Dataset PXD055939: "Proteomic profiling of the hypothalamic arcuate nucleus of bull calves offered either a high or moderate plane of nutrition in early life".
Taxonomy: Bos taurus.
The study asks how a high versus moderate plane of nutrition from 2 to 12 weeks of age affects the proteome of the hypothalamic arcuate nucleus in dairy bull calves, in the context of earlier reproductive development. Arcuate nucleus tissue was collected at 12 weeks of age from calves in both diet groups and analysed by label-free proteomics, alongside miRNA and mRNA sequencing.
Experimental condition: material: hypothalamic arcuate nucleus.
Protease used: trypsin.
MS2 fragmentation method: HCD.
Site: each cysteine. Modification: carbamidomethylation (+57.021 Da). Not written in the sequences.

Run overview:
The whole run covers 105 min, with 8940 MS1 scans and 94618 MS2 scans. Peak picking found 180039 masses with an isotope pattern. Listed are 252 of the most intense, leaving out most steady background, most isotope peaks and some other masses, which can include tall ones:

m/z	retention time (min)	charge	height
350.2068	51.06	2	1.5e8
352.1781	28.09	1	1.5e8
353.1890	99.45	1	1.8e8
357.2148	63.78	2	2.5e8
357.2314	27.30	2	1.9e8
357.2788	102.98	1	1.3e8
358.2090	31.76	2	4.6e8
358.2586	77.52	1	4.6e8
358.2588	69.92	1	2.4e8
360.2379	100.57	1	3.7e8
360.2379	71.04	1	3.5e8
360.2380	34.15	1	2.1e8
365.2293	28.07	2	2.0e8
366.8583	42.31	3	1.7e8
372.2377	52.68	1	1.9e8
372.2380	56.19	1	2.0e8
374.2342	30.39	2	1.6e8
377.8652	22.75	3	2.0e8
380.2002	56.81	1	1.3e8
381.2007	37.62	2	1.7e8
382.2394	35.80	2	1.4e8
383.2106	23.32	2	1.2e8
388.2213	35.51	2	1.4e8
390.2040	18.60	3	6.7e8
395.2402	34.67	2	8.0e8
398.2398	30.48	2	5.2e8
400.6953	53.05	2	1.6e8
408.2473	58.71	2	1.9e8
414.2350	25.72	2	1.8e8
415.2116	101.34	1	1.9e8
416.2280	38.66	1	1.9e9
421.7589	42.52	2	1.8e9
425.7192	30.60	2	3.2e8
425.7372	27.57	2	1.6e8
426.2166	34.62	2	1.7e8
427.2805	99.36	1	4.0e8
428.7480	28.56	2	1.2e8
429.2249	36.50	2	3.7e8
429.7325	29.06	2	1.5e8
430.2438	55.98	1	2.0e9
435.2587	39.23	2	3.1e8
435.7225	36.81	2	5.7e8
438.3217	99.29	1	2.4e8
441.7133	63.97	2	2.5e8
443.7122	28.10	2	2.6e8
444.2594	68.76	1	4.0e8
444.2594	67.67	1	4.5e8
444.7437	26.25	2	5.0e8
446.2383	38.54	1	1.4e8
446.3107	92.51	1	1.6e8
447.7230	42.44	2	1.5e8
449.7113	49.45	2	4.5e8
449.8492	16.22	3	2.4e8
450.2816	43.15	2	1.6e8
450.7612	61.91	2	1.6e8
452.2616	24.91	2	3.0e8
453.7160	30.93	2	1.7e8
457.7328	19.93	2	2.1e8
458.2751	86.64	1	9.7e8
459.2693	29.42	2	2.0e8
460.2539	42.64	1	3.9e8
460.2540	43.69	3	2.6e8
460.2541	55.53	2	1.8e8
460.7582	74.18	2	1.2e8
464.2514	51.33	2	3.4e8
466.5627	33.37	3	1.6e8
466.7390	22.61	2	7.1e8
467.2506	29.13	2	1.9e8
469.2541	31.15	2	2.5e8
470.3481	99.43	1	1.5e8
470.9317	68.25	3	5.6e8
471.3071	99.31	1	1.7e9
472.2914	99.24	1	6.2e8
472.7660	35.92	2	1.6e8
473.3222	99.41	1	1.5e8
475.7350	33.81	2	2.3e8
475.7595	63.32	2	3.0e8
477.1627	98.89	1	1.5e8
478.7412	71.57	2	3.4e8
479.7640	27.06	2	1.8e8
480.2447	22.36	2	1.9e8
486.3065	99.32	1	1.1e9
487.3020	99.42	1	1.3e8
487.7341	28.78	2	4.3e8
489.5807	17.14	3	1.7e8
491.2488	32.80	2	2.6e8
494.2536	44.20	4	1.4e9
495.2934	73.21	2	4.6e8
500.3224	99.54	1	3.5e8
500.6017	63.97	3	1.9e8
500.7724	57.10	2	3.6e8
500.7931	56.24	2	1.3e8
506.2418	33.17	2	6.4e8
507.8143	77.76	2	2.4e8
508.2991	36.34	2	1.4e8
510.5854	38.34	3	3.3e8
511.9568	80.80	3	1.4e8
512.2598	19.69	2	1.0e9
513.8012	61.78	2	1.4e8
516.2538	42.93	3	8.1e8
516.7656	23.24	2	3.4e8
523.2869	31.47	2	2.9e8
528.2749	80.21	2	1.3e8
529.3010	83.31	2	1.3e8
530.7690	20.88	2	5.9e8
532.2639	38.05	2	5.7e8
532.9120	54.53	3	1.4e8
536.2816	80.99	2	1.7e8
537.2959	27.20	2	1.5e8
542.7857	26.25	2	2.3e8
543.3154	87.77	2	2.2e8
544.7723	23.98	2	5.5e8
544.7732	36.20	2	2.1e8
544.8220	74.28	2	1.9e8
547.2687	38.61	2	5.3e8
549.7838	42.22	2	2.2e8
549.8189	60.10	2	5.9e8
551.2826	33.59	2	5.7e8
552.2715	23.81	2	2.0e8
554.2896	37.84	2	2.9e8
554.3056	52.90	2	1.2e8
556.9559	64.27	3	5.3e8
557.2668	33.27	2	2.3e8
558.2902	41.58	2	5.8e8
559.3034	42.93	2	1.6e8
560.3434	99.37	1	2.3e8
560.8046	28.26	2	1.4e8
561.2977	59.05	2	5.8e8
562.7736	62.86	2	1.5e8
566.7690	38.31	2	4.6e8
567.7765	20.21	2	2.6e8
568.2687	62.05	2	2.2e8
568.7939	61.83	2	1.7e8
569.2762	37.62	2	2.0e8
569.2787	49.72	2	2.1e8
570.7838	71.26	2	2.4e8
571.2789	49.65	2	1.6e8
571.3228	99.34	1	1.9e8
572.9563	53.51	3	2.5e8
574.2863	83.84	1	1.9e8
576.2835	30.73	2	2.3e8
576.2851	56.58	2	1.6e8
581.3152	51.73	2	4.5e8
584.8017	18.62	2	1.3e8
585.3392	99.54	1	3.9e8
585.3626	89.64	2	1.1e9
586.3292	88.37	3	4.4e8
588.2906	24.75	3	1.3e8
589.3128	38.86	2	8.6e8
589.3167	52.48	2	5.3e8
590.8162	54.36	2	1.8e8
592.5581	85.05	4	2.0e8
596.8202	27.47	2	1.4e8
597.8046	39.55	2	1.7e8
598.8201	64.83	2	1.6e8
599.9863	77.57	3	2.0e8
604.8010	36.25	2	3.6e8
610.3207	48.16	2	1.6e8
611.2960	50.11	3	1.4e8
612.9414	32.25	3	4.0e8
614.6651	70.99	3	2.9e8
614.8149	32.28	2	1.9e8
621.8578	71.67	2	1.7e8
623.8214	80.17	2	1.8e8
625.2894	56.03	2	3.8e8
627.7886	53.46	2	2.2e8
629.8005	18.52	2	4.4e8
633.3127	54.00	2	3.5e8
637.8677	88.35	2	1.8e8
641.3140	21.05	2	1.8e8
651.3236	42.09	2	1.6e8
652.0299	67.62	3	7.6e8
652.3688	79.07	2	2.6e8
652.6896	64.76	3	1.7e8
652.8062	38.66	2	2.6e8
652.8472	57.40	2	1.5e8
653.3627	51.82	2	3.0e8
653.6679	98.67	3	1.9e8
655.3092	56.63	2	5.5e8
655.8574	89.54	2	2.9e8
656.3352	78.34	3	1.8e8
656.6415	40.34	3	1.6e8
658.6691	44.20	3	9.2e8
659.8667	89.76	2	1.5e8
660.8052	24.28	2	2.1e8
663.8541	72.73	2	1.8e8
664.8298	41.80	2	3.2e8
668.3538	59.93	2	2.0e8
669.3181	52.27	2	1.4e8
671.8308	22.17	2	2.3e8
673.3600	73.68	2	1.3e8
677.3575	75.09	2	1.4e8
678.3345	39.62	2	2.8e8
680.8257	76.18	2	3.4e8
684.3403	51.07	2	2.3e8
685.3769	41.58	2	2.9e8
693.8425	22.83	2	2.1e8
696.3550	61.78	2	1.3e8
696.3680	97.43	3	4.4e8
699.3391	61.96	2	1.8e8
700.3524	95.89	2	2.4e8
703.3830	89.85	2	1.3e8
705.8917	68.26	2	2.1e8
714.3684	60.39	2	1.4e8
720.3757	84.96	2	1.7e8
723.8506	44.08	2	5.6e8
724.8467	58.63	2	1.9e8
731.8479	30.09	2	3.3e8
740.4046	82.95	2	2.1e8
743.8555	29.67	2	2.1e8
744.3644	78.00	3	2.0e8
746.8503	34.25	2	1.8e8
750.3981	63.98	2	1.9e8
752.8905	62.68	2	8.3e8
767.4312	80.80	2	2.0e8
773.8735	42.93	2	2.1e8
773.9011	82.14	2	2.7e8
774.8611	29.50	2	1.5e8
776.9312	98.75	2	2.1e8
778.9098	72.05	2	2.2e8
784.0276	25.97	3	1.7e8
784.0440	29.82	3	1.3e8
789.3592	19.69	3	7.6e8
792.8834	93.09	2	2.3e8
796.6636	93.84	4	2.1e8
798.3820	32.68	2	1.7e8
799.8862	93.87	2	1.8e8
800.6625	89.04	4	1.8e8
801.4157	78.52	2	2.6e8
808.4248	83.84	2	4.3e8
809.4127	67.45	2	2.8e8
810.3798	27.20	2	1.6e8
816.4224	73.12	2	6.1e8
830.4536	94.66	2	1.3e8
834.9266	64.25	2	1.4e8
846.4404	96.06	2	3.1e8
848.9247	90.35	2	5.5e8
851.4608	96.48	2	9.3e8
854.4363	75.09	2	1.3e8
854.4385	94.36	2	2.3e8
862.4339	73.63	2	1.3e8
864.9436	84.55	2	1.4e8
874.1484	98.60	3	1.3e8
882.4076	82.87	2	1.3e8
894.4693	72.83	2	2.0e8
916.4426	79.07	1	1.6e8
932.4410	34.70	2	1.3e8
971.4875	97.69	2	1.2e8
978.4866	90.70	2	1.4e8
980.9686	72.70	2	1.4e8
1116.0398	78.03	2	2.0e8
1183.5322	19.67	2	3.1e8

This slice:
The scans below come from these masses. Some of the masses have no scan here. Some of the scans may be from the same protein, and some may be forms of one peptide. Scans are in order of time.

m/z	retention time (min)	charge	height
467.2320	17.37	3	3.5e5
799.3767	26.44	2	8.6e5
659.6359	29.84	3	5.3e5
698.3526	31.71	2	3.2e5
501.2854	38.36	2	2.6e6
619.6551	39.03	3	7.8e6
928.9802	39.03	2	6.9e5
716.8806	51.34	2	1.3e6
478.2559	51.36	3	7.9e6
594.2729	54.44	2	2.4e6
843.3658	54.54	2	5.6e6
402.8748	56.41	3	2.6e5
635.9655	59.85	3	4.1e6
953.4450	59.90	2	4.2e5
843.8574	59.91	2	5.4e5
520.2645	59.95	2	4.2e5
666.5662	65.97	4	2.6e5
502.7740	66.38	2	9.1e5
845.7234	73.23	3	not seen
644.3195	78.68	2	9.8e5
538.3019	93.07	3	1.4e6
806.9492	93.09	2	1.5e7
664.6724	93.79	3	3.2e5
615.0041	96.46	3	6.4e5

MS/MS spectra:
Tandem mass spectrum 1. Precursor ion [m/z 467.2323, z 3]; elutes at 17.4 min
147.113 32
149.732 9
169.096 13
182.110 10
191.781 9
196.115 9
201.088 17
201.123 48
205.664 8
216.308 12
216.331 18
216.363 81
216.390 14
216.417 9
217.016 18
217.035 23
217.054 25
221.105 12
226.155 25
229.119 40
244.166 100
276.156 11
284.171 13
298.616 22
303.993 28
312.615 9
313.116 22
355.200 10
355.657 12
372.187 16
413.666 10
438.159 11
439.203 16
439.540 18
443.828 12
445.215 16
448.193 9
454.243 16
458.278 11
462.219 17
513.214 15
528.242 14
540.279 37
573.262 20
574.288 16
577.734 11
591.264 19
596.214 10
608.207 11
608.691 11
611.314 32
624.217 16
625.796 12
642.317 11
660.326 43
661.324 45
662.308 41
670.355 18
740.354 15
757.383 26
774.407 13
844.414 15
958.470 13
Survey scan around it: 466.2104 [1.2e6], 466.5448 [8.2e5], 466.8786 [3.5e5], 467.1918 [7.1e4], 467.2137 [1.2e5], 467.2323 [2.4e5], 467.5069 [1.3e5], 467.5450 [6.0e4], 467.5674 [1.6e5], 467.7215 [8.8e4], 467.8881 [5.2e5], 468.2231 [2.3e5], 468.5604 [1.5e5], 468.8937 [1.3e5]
Peptide call: VEVNNSSGEVTHK (99%)
Fragment ions:
| m/z | ion |
|---|---|
| 147.113 | y1 |
| 201.123 | a2 |
| 229.119 | b2 |
| 284.171 | y2 |
| 528.242 | y10-17^2 |
| 670.355 | y6 |
| 740.354 | y7-17 |
| 757.383 | y7 |
| 844.414 | y8 |
| 958.470 | y9 |

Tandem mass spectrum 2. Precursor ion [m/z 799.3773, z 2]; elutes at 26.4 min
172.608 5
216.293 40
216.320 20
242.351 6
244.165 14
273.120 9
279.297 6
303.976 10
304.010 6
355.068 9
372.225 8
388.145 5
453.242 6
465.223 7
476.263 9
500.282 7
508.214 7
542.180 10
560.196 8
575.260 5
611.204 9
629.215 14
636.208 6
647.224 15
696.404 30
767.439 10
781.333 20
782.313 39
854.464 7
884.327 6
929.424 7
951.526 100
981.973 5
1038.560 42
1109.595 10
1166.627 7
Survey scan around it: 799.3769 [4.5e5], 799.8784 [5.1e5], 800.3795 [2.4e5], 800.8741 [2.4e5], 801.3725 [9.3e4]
Peptide call: GDDSGGASPSAPVQGAPK (99%)
Fragment ions:
| m/z | ion |
|---|---|
| 244.165 | y2 |
| 273.120 | internal-SGGA |
| 372.225 | y4 |
| 476.263 | y10^2 |
| 500.282 | y5 |
| 542.180 | b7-18 |
| 560.196 | b7 |
| 629.215 | b8-18 |
| 647.224 | b8 |
| 696.404 | y7 |
| 767.439 | y8 |
| 854.464 | y9 |
| 884.327 | b11-18 |
| 951.526 | y10 |
| 1038.560 | y11 |
| 1109.595 | y12 |
| 1166.627 | y13 |

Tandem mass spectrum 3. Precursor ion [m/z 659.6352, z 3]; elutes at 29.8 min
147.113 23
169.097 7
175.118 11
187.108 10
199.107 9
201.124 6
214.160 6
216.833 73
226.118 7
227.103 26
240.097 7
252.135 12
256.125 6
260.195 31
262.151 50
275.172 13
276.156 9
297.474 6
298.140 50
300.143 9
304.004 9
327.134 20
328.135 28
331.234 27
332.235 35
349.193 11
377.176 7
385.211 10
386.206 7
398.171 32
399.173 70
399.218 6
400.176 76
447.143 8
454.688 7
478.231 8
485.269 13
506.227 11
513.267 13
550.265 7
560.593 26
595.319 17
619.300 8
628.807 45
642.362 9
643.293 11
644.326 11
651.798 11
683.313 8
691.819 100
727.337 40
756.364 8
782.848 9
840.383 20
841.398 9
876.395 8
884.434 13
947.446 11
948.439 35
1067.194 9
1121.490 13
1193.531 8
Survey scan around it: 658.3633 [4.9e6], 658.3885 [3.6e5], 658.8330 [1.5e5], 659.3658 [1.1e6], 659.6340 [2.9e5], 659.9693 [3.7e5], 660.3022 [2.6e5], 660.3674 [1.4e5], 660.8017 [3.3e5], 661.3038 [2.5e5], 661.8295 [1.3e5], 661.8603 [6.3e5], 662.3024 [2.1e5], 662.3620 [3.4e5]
Peptide call: EPAPEAPGESQQHELDSR (99%)
Fragment ions:
| m/z | ion |
|---|---|
| 175.118 | y1 |
| 199.107 | a2 |
| 226.118 | internal-APG |
| 227.103 | b2 |
| 262.151 | y2 |
| 298.140 | b3 |
| 377.176 | y3 |
| 506.227 | b5-18 |
| 550.265 | y9^2 |
| 560.593 | y15^3 |
| 619.300 | y5 |
| 643.293 | y11^2 |
| 683.313 | y12-17^2 |
| 691.819 | y12^2 |
| 727.337 | y13^2 |
| 756.364 | y6 |
| 782.848 | y14-18^2 |
| 840.383 | y15^2 |

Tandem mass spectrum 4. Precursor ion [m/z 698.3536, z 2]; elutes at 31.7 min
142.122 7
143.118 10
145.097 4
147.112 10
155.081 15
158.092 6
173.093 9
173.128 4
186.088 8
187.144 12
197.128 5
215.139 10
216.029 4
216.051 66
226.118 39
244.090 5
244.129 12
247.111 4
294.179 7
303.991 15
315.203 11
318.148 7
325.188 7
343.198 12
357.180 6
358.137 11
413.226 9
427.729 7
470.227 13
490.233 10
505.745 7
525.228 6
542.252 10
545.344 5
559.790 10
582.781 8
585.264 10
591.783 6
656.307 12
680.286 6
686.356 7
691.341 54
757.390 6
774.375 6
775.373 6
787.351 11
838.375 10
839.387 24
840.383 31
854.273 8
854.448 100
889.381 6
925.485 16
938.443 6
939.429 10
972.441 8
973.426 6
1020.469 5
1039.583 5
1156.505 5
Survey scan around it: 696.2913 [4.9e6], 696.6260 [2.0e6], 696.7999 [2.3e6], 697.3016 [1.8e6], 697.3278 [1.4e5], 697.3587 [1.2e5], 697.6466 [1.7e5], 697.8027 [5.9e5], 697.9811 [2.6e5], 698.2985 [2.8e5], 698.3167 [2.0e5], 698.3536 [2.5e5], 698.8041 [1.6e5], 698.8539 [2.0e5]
Peptide call: NAGDLAPAGGAASAPR (90%)
Fragment ions:
| m/z | ion |
|---|---|
| 158.092 | a2 |
| 186.088 | b2 |
| 226.118 | internal-PAG |
| 358.137 | b4 |
| 427.729 | y10^2 |
| 525.228 | b6-17 |
| 542.252 | b6 |
| 686.356 | y8 |
| 757.390 | y9 |
| 854.448 | y10 |
| 925.485 | y11 |

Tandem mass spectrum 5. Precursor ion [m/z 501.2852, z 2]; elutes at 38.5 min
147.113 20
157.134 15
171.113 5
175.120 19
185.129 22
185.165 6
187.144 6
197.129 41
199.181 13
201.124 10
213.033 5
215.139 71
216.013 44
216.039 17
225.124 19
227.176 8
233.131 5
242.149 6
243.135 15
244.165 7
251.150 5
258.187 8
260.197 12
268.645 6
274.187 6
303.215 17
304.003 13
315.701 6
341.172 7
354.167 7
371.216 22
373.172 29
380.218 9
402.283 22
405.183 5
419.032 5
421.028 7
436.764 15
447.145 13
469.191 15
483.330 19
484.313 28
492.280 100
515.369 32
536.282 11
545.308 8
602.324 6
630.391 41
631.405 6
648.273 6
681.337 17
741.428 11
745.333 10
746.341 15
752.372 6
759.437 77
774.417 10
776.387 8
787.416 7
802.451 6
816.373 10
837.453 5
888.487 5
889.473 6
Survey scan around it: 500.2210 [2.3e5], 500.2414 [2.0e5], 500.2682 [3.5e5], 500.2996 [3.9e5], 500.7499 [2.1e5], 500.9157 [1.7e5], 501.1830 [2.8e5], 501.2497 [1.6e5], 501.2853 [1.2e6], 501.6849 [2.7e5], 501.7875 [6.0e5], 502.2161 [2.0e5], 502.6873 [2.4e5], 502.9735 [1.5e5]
Peptide call: ELEDLVRK (99%)
Fragment ions:
| m/z | ion |
|---|---|
| 147.113 | y1 |
| 215.139 | a2 |
| 225.124 | b2-18 |
| 243.135 | b2 |
| 258.187 | y4^2 |
| 303.215 | y2 |
| 315.701 | y5^2 |
| 354.167 | b3-18 |
| 371.216 | y6-18^2 |
| 380.218 | y6^2 |
| 402.283 | y3 |
| 436.764 | y7^2 |
| 469.191 | b4-18 |
| 492.280 | precursor-18^2 |
| 515.369 | y4 |
| 630.391 | y5 |
| 741.428 | y6-18 |
| 759.437 | y6 |
| 837.453 | b7-18 |

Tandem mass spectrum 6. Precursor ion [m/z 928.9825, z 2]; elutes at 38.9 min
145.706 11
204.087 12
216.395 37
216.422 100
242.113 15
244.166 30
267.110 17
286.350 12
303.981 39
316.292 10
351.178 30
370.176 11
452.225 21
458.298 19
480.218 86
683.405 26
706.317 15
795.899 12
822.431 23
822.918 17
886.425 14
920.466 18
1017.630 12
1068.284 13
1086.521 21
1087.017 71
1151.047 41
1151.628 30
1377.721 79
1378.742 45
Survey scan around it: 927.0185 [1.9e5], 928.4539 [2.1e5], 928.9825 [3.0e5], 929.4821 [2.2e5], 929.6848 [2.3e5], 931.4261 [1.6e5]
Peptide call: VNHEPEPAGAATPGATLPK (90%)
Fragment ions:
| m/z | ion |
|---|---|
| 244.166 | y2 |
| 267.110 | internal-HE |
| 351.178 | b3 |
| 452.225 | a4 |
| 458.298 | y4 |
| 480.218 | b4 |
| 683.405 | y7 |
| 706.317 | b6 |
| 822.431 | y17^2 |
| 920.466 | precursor-17^2 |
| 1151.628 | y13 |
| 1377.721 | y15 |

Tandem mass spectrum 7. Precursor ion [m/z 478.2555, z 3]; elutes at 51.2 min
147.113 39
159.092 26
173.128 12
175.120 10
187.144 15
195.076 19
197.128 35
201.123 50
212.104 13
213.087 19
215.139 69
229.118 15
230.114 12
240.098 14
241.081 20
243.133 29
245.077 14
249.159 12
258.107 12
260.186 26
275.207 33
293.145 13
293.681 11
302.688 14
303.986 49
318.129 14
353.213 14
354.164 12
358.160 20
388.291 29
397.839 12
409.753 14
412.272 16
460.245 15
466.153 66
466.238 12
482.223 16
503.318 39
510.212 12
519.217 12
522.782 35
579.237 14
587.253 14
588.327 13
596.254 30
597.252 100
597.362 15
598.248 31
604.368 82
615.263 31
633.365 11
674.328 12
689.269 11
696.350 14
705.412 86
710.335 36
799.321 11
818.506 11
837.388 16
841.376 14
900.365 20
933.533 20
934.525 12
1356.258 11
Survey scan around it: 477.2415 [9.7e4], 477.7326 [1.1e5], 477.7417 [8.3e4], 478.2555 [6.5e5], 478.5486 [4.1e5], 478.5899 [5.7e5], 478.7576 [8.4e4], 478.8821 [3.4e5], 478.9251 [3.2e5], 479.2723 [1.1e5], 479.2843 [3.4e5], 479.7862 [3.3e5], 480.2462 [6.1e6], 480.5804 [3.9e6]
Peptide call: QELEDLTTDIKK (99%)
Fragment ions:
| m/z | ion |
|---|---|
| 147.113 | y1 |
| 187.144 | internal-LT-28 |
| 197.128 | internal-LT-18 |
| 201.123 | internal-DL-28 |
| 215.139 | internal-LT |
| 229.118 | internal-DL |
| 230.114 | a2 |
| 240.098 | b2-18 |
| 241.081 | b2-17 |
| 243.133 | internal-EL |
| 245.077 | internal-ED |
| 258.107 | b2 |
| 275.207 | y2 |
| 293.681 | y5-18^2 |
| 302.688 | y5^2 |
| 318.129 | internal-TTD |
| 353.213 | y6^2 |
| 354.164 | b3-17 |
| 358.160 | internal-LED |
| 388.291 | y3 |
| 409.753 | y7^2 |
| 482.223 | b4-18 |
| 503.318 | y4 |
| 522.782 | y9-18^2 |
| 588.327 | y10^2 |
| 597.252 | b5-18 |
| 604.368 | y5 |
| 615.263 | b5 |
| 705.412 | y6 |
| 710.335 | b6-18 |
| 818.506 | y7 |
| 933.533 | y8 |

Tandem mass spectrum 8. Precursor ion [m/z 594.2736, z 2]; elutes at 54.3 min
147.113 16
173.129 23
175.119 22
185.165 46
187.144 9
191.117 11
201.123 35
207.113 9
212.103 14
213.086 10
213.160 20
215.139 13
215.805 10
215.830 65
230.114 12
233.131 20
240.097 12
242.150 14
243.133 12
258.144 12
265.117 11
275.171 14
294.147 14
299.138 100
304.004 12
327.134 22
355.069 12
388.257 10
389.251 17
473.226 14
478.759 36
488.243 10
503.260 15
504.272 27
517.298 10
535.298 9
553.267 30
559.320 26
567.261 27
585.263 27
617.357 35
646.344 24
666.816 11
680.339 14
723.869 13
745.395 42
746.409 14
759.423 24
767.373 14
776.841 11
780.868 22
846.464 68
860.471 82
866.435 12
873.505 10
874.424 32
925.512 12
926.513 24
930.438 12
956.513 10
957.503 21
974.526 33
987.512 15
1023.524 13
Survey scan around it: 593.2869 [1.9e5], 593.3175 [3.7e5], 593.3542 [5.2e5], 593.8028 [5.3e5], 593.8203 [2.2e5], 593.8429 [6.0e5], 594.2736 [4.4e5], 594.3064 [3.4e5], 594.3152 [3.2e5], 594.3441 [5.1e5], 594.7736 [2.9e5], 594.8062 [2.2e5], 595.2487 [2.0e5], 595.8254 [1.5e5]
Peptide call: QEYSLSWM(ox)K (90%)
Fragment ions:
| m/z | ion |
|---|---|
| 147.113 | y1 |
| 230.114 | a2 |
| 240.097 | b2-18 |
| 294.147 | y2 |
| 503.260 | y4-64 |
| 567.261 | y4 |
| 585.263 | precursor-18^2 |
| 680.339 | y5 |
| 767.373 | y6 |
| 866.435 | y7-64 |
| 930.438 | y7 |
Likely co-fragmented peptide: VLQTQLDTLR, charge 2, m/z 593.84; its peaks: y1 175.119, b2 213.160, y3 389.251, y5 617.357, y7 846.464, y8 974.526

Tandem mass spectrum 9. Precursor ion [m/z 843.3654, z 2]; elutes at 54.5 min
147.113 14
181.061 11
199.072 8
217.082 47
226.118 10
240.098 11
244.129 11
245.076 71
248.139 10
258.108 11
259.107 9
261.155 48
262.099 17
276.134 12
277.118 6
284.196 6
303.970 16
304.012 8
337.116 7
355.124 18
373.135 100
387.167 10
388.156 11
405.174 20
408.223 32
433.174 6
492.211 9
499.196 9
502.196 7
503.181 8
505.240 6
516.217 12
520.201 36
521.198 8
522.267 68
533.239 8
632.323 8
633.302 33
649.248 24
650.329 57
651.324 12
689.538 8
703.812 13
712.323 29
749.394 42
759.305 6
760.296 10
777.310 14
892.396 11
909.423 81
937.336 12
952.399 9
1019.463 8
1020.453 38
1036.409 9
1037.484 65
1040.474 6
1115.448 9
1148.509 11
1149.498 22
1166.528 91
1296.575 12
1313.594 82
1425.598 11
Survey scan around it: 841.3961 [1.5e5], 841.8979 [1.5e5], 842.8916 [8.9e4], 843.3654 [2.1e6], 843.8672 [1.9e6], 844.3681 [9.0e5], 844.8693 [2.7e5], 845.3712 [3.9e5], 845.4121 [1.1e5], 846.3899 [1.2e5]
Peptide call: DEQFEQCVQNFNK (99%)
Fragment ions:
| m/z | ion |
|---|---|
| 147.113 | y1 |
| 217.082 | a2 |
| 240.098 | internal-EQ-18 |
| 244.129 | y2-17 |
| 245.076 | b2 |
| 248.139 | internal-QF-28 |
| 258.108 | internal-EQ |
| 259.107 | internal-FE-18 |
| 261.155 | y2 |
| 276.134 | internal-QF |
| 277.118 | internal-FE |
| 355.124 | b3-18 |
| 373.135 | b3 |
| 387.167 | internal-EQF-18 |
| 405.174 | internal-EQF |
| 408.223 | y3 |
| 492.211 | a4 |
| 502.196 | b4-18 |
| 503.181 | b4-17 |
| 505.240 | y4-17 |
| 520.201 | b4 |
| 522.267 | y4 |
| 533.239 | internal-QFEQ |
| 633.302 | y5-17 |
| 649.248 | b5 |
| 650.329 | y5 |
| 712.323 | y11-18^2 |
| 749.394 | y6 |
| 777.310 | b6 |
| 892.396 | y7-17 |
| 909.423 | y7 |
| 937.336 | b7 |
| 1020.453 | y8-17 |
| 1036.409 | b8 |
| 1037.484 | y8 |
| 1148.509 | y9-18 |
| 1149.498 | y9-17 |
| 1166.528 | y9 |
| 1296.575 | y10-17 |
| 1313.594 | y10 |

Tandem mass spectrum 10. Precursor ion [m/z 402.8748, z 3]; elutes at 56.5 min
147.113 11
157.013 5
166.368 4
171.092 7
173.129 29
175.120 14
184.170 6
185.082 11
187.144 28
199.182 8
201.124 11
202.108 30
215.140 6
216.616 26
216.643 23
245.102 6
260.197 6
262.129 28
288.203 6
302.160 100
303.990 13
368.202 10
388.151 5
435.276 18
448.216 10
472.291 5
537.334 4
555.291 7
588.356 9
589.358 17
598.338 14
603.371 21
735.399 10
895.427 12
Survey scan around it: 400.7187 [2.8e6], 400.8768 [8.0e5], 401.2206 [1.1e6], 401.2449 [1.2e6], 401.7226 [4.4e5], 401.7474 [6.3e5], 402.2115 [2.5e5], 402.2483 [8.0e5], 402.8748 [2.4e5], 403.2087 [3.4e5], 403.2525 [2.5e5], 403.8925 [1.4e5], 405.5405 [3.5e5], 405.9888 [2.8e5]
Peptide call: PTICHYFIR (99%)
Fragment ions:
| m/z | ion |
|---|---|
| 175.120 | y1 |
| 288.203 | y2 |
| 368.202 | y5^2 |
| 435.276 | y3 |
| 448.216 | y6^2 |
| 555.291 | y8^2 |
| 598.338 | y4 |
| 735.399 | y5 |
| 895.427 | y6 |

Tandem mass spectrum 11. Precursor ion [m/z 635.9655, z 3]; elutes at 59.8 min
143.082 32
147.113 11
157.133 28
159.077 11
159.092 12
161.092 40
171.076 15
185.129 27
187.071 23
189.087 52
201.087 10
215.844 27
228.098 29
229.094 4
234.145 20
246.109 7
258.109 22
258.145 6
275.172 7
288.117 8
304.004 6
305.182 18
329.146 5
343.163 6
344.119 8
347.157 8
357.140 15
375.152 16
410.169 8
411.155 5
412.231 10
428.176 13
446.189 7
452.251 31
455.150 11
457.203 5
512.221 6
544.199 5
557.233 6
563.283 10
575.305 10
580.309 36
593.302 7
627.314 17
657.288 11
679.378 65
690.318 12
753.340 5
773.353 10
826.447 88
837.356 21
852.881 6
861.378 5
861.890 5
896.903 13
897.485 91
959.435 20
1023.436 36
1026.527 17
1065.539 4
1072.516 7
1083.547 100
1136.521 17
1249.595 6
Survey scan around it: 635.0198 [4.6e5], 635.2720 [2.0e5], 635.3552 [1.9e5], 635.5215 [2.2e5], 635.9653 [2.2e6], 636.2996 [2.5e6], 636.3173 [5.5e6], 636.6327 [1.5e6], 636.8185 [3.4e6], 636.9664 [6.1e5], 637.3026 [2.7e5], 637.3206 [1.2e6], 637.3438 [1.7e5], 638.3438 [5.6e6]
Peptide call: IAENNDLLWM(ox)DYHQK (99%)
Fragment ions:
| m/z | ion |
|---|---|
| 147.113 | y1 |
| 157.133 | a2 |
| 159.092 | imm W |
| 185.129 | b2 |
| 258.145 | y2-17 |
| 275.172 | y2 |
| 343.163 | internal-NDL |
| 344.119 | internal-NND |
| 412.231 | y3 |
| 457.203 | internal-NNDL |
| 512.221 | y7^2 |
| 657.288 | b6 |
| 690.318 | y5 |
| 753.340 | b7-17 |
| 773.353 | y6-64 |
| 837.356 | y6 |
| 861.378 | y13^2 |
| 896.903 | y14^2 |
| 959.435 | y7-64 |
| 1023.436 | y7 |
| 1072.516 | y8-64 |
| 1136.521 | y8 |
| 1249.595 | y9 |
Likely co-fragmented peptide: STGEAFVQFASK, charge 2, m/z 636.32; its peaks: b2 189.087, y2 234.145, b3 246.109, y3 305.182, b4 375.152, b5 446.189, y4 452.251, y5 580.309, y6 679.378, y7 826.447, y8 897.485, y9 1026.527, y10 1083.547

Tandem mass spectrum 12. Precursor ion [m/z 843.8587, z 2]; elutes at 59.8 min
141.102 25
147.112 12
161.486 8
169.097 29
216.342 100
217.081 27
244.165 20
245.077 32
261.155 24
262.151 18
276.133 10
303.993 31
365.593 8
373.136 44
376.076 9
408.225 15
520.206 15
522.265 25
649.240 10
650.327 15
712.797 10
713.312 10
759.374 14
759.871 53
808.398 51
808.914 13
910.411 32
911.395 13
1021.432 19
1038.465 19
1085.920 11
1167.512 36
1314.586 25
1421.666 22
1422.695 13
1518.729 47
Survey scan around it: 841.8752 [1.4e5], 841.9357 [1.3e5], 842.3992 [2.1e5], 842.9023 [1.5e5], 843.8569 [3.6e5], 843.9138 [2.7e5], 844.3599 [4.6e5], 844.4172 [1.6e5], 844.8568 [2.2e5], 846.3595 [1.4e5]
Against scan 9, this peptide measures about 0.99 Da heavier. Shared peaks include scan 9's b2, b3, b4, b5, y1, y2, y3 and y4. Moved by the same mass: scan 9's y7 to 910.411, y8 to 1038.465, y9 to 1167.512, y10 to 1314.586.
Peptide call: DEQFEQCVQ(deam)NFNK (50%) / DEQFEQCVQN(deam)FNK (10%) / DEQFEQ(deam)CVQNFNK (5%)
These differ only in where the modification sits.
Fragment ions, assuming the first:
| m/z | ion |
|---|---|
| 147.112 | y1 |
| 217.081 | a2 |
| 245.077 | b2 |
| 261.155 | y2 |
| 373.136 | b3 |
| 408.225 | y3 |
| 520.206 | b4 |
| 522.265 | y4 |
| 649.240 | b5 |
| 713.312 | y11-17^2 |
| 910.411 | y7 |
| 1021.432 | y8-17 |
| 1038.465 | y8 |
| 1167.512 | y9 |
| 1314.586 | y10 |

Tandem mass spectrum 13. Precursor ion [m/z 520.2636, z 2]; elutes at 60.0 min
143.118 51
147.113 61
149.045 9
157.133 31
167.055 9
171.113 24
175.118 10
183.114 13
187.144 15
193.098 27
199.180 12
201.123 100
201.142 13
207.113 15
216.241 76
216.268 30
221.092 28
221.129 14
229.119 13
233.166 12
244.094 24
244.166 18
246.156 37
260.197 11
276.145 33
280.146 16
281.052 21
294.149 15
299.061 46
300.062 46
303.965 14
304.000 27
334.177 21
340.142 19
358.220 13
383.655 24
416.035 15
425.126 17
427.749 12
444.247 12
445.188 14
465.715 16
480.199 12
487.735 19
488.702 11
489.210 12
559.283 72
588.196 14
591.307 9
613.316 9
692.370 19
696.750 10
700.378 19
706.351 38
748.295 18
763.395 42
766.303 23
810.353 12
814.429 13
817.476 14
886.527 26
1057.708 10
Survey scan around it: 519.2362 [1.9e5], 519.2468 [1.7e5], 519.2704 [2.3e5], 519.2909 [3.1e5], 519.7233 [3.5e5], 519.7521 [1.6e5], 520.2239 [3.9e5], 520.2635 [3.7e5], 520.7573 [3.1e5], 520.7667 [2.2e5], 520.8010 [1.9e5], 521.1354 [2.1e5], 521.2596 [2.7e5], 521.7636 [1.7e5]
Peptide call: GYLFPTDAR (98%)
Fragment ions:
| m/z | ion |
|---|---|
| 175.118 | y1 |
| 193.098 | a2 |
| 221.092 | b2 |
| 246.156 | y2 |
| 280.146 | y5^2 |
| 334.177 | b3 |
| 559.283 | y5 |
| 706.351 | y6 |

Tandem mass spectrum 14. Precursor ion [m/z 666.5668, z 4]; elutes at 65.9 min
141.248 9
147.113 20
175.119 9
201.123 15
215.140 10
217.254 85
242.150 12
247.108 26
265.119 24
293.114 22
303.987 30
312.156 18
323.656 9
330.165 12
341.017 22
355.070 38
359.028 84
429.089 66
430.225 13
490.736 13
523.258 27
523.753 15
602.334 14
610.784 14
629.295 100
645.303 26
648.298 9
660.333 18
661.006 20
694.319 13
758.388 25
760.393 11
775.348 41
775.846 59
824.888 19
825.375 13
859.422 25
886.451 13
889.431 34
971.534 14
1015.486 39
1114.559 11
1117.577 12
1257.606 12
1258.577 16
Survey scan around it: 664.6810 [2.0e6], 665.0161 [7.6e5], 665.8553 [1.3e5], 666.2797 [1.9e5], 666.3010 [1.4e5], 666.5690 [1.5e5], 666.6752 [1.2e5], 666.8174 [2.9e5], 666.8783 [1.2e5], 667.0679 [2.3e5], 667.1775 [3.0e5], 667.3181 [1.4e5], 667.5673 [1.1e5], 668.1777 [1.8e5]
Peptide call: KLNECLQEVYEPDWPGRDEASK (90%)
Fragment ions:
| m/z | ion |
|---|---|
| 147.113 | y1 |
| 430.225 | y8^2 |
| 523.258 | y9^2 |
| 629.295 | y11^2 |
| 645.303 | b5 |
| 758.388 | b6 |
| 775.348 | y13^2 |
| 775.846 | y13^2 M+1 |
| 824.888 | y14^2 |
| 859.422 | y8 |
| 886.451 | b7 |
| 1015.486 | b8 |
| 1114.559 | b9 |
| 1257.606 | y11 |

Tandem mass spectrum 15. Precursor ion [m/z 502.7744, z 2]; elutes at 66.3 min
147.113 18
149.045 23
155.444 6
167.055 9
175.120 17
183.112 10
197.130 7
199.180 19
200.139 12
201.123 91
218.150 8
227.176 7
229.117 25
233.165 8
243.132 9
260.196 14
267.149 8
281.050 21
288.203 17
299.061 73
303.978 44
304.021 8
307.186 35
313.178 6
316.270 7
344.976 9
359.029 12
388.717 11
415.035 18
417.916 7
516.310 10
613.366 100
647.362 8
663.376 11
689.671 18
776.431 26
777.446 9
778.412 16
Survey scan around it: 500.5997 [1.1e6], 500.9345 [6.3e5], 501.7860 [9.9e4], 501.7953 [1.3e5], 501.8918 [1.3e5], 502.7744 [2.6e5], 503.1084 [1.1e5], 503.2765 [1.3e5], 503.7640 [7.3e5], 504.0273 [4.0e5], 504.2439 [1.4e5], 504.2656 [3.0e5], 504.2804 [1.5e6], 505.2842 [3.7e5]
Peptide call: DLYPVELR (98%)
Fragment ions:
| m/z | ion |
|---|---|
| 175.120 | y1 |
| 197.130 | internal-PV |
| 201.123 | a2 |
| 229.117 | b2 |
| 243.132 | internal-EL |
| 288.203 | y2 |
| 307.186 | y5^2 |
| 388.717 | y6^2 |
| 516.310 | y4 |
| 613.366 | y5 |
| 776.431 | y6 |

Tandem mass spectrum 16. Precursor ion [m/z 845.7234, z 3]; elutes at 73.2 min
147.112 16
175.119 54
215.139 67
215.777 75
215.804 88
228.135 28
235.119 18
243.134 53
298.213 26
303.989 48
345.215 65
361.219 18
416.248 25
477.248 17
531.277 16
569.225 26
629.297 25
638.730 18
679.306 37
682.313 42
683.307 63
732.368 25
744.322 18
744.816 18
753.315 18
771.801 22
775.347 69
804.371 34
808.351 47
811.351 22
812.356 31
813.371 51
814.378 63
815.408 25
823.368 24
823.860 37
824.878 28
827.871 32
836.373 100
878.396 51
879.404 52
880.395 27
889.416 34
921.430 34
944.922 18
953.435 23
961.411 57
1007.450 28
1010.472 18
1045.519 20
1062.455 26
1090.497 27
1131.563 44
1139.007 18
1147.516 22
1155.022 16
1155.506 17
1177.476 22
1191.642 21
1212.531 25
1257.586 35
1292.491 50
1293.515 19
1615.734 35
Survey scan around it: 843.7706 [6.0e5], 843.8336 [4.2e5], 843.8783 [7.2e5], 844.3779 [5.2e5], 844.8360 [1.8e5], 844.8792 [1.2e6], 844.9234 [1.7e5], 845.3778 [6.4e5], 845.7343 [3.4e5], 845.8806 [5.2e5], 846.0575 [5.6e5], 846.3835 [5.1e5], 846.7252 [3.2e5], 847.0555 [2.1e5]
Compared with scan 14, this peptide measures about 128.09 Da lighter. Recurring here: that scan's y1, y11, y11^2, y13^2 and y14^2.
Peptide call: LNECLQEVYEPDWPGRDEASK (90%)
Fragment ions:
| m/z | ion |
|---|---|
| 147.112 | y1 |
| 228.135 | b2 |
| 629.297 | y11^2 |
| 775.347 | y13^2 |
| 824.878 | y14^2 |
| 880.395 | y15-18^2 |
| 889.416 | y15^2 |
| 944.922 | y16-17^2 |
| 953.435 | y16^2 |
| 1045.519 | y9 |
| 1257.586 | y11 |

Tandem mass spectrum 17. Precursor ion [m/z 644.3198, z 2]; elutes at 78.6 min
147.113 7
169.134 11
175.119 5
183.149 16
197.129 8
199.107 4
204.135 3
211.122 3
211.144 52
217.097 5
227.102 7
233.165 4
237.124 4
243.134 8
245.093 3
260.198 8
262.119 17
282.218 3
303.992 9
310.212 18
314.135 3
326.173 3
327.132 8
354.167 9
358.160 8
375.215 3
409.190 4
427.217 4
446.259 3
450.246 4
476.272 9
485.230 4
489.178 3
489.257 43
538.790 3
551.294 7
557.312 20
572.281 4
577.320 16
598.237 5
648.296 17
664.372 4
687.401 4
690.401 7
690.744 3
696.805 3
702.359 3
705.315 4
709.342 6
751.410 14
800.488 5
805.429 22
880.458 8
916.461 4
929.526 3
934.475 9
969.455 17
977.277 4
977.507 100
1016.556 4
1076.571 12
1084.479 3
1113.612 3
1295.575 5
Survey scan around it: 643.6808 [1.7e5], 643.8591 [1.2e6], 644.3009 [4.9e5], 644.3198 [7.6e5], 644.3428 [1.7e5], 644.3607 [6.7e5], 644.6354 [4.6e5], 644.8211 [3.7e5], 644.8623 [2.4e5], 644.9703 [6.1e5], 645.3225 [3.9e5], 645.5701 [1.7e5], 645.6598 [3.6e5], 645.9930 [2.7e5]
Peptide call: (pyro)-QELEDLTTDIK (99%)
Fragment ions:
| m/z | ion |
|---|---|
| 147.113 | y1 |
| 260.198 | y2 |
| 326.173 | a3 |
| 354.167 | b3 |
| 476.272 | y4 |
| 577.320 | y5 |
| 598.237 | b5 |
| 690.401 | y6 |
| 805.429 | y7 |
| 916.461 | y8-18 |
| 934.475 | y8 |
Likely co-fragmented peptide: LPVPESITGFAR, charge 2, m/z 643.86; its peaks: y1 175.119, b2 211.144, b3 310.212, y4 450.246, y5 551.294, y7 751.410, y8 880.458, y9 977.507, y10 1076.571

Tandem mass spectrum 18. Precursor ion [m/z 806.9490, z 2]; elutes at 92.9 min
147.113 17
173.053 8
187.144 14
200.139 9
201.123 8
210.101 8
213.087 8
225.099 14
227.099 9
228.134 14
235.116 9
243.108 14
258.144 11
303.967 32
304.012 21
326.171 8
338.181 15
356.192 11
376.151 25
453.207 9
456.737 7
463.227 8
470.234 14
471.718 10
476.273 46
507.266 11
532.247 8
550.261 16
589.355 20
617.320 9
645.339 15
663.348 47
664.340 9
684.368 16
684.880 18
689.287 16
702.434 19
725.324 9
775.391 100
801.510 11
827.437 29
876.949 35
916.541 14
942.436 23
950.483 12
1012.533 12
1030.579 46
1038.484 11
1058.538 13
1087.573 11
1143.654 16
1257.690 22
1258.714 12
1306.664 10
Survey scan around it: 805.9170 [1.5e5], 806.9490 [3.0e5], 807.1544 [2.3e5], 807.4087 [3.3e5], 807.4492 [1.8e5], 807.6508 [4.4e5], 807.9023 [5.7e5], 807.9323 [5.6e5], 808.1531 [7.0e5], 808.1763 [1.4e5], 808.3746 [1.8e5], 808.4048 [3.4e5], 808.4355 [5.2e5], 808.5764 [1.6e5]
Peptide call: LNQNLNDVLISLEK (99%)
Fragment ions:
| m/z | ion |
|---|---|
| 147.113 | y1 |
| 200.139 | a2 |
| 228.134 | b2 |
| 258.144 | y2-18 |
| 338.181 | b3-18 |
| 356.192 | b3 |
| 453.207 | b4-17 |
| 470.234 | b4 |
| 476.273 | y4 |
| 589.355 | y5 |
| 684.368 | y12-18^2 |
| 684.880 | y12-17^2 |
| 702.434 | y6 |
| 801.510 | y7 |
| 916.541 | y8 |
| 1030.579 | y9 |
| 1143.654 | y10 |
| 1257.690 | y11 |

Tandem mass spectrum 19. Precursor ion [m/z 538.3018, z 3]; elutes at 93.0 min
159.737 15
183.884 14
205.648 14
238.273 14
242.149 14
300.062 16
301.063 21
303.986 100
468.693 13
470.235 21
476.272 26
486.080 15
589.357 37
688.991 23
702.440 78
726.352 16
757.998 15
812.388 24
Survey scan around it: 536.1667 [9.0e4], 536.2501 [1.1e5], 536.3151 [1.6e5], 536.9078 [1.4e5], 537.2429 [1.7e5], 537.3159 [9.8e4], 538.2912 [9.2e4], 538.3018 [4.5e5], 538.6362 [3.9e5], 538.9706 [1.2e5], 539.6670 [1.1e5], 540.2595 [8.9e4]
The same neutral mass as scan 18, in a different charge state and at about the same time. Shared peaks include scan 18's b4, y4, y5 and y6.
Peptide call: LNQNLNDVLISLEK (90%)
Fragment ions:
| m/z | ion |
|---|---|
| 470.235 | b4 |
| 476.272 | y4 |
| 589.357 | y5 |
| 702.440 | y6 |
| 812.388 | b7 |

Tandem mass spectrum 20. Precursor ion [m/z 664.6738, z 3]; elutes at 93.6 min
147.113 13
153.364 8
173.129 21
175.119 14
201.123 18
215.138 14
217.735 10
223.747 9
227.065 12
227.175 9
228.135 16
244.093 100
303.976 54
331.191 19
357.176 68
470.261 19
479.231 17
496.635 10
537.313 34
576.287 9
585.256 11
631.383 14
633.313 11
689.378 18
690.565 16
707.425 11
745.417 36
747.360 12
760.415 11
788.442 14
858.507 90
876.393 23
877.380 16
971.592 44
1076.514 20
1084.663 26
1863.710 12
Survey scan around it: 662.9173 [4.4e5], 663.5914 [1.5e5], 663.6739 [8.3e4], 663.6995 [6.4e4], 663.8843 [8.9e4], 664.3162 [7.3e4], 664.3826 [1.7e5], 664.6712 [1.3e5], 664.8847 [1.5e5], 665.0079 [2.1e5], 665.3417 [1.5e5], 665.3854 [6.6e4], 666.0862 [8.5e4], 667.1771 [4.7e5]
Peptide call: NLHNPIVQSLEDLEDQK (99%)
Fragment ions:
| m/z | ion |
|---|---|
| 147.113 | y1 |
| 228.135 | b2 |
| 479.231 | b4 |
| 576.287 | b5 |
| 689.378 | b6 |
| 747.360 | y6 |
| 788.442 | b7 |
| 876.393 | y7 |
| 1076.514 | y9 |

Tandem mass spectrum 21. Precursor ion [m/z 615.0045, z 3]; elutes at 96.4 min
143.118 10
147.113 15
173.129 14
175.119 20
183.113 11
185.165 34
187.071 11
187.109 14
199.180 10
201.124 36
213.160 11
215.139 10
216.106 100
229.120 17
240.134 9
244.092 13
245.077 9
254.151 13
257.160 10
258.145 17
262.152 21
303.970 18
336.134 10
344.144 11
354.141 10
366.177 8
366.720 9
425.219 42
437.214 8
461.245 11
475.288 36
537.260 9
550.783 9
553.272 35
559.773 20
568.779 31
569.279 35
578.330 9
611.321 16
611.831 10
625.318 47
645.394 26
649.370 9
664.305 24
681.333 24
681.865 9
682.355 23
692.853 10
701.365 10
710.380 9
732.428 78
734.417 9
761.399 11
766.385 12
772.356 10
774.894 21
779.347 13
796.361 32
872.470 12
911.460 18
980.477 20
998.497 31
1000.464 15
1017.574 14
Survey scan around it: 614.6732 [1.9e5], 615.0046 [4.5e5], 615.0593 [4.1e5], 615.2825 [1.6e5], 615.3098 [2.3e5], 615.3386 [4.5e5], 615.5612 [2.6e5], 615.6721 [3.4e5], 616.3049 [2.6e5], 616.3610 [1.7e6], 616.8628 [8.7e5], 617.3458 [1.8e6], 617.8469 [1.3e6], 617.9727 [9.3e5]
Peptide call: VLDLHAFDSLSGISLQK (99%)
Fragment ions:
| m/z | ion |
|---|---|
| 147.113 | y1 |
| 185.165 | a2 |
| 213.160 | b2 |
| 257.160 | y2-18 |
| 258.145 | y2-17 |
| 366.177 | internal-DLH |
| 366.720 | y7^2 |
| 437.214 | internal-DLHA |
| 475.288 | y4 |
| 578.330 | b5 |
| 645.394 | y6 |
| 649.370 | b6 |
| 732.428 | y7 |
| 872.470 | y16^2 |
| 911.460 | b8 |
| 980.477 | b9-18 |
| 998.497 | b9 |
Likely co-fragmented peptide: ESHATLVFHNLLGEIDQQYSR, charge 4, m/z 615.06; its peaks: y1 175.119, y2 262.152, b3 354.141, y4 553.272, y5 681.333, y6 796.361

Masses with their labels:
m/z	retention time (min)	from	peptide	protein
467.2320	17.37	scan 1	VEVNNSSGEVTHK	PHIP
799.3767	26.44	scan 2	GDDSGGASPSAPVQGAPK	WASHC1
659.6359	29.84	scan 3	EPAPEAPGESQQHELDSR	STAT2
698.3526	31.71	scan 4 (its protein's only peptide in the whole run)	NAGDLAPAGGAASAPR	CDKN2AIP (rests on one peptide)
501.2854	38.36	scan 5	ELEDLVRK	SIRT2
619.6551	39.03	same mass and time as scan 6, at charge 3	VNHEPEPAGAATPGATLPK	BIN1
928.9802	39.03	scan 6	VNHEPEPAGAATPGATLPK	BIN1
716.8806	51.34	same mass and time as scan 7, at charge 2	QELEDLTTDIKK	STX1B
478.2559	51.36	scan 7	QELEDLTTDIKK	STX1B
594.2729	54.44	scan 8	QEYSLSWM(ox)K	SIRT2
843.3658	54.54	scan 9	DEQFEQCVQNFNK	BIN1
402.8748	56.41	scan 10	PTICHYFIR	SIRT2
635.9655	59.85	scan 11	IAENNDLLWM(ox)DYHQK	BIN1
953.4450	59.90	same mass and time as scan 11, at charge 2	IAENNDLLWM(ox)DYHQK	BIN1
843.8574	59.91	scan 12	DEQFEQCVQ(deam)NFNK (uncertain)	BIN1, if the peptide is right
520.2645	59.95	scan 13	GYLFPTDAR	DHCR7
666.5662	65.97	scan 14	KLNECLQEVYEPDWPGRDEASK	BIN1
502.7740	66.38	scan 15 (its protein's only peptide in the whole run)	DLYPVELR	TMEM97 (rests on one peptide)
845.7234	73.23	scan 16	LNECLQEVYEPDWPGRDEASK	BIN1
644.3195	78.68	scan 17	(pyro)-QELEDLTTDIK	STX1B
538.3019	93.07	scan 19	LNQNLNDVLISLEK	BIN1
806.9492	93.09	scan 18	LNQNLNDVLISLEK	BIN1
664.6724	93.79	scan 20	NLHNPIVQSLEDLEDQK	KAZN
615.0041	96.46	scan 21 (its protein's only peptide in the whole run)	VLDLHAFDSLSGISLQK	ZNG1A (rests on one peptide)

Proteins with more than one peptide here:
- Scans 5, 8 and 10: 3 peptides of NAD-dependent protein deacetylase sirtuin-2 (SIRT2, F6QK60). These scans cover residues 212-220, 269-277 and 407-414 of its 457 residues.
- Scans 6, 9, 11, 14, 16, 18 and 19: 6 peptides of Myc box-dependent-interacting protein 1 (BIN1, E1BNG8). These scans cover residues 41-53, 81-117, 259-272 and 313-331 of its 587 residues. Scan 12 may belong here too.
- Scans 7 and 17: 2 peptides of Syntaxin-1B (STX1B, P61267). These scans cover residues 72-83 of its 288 residues.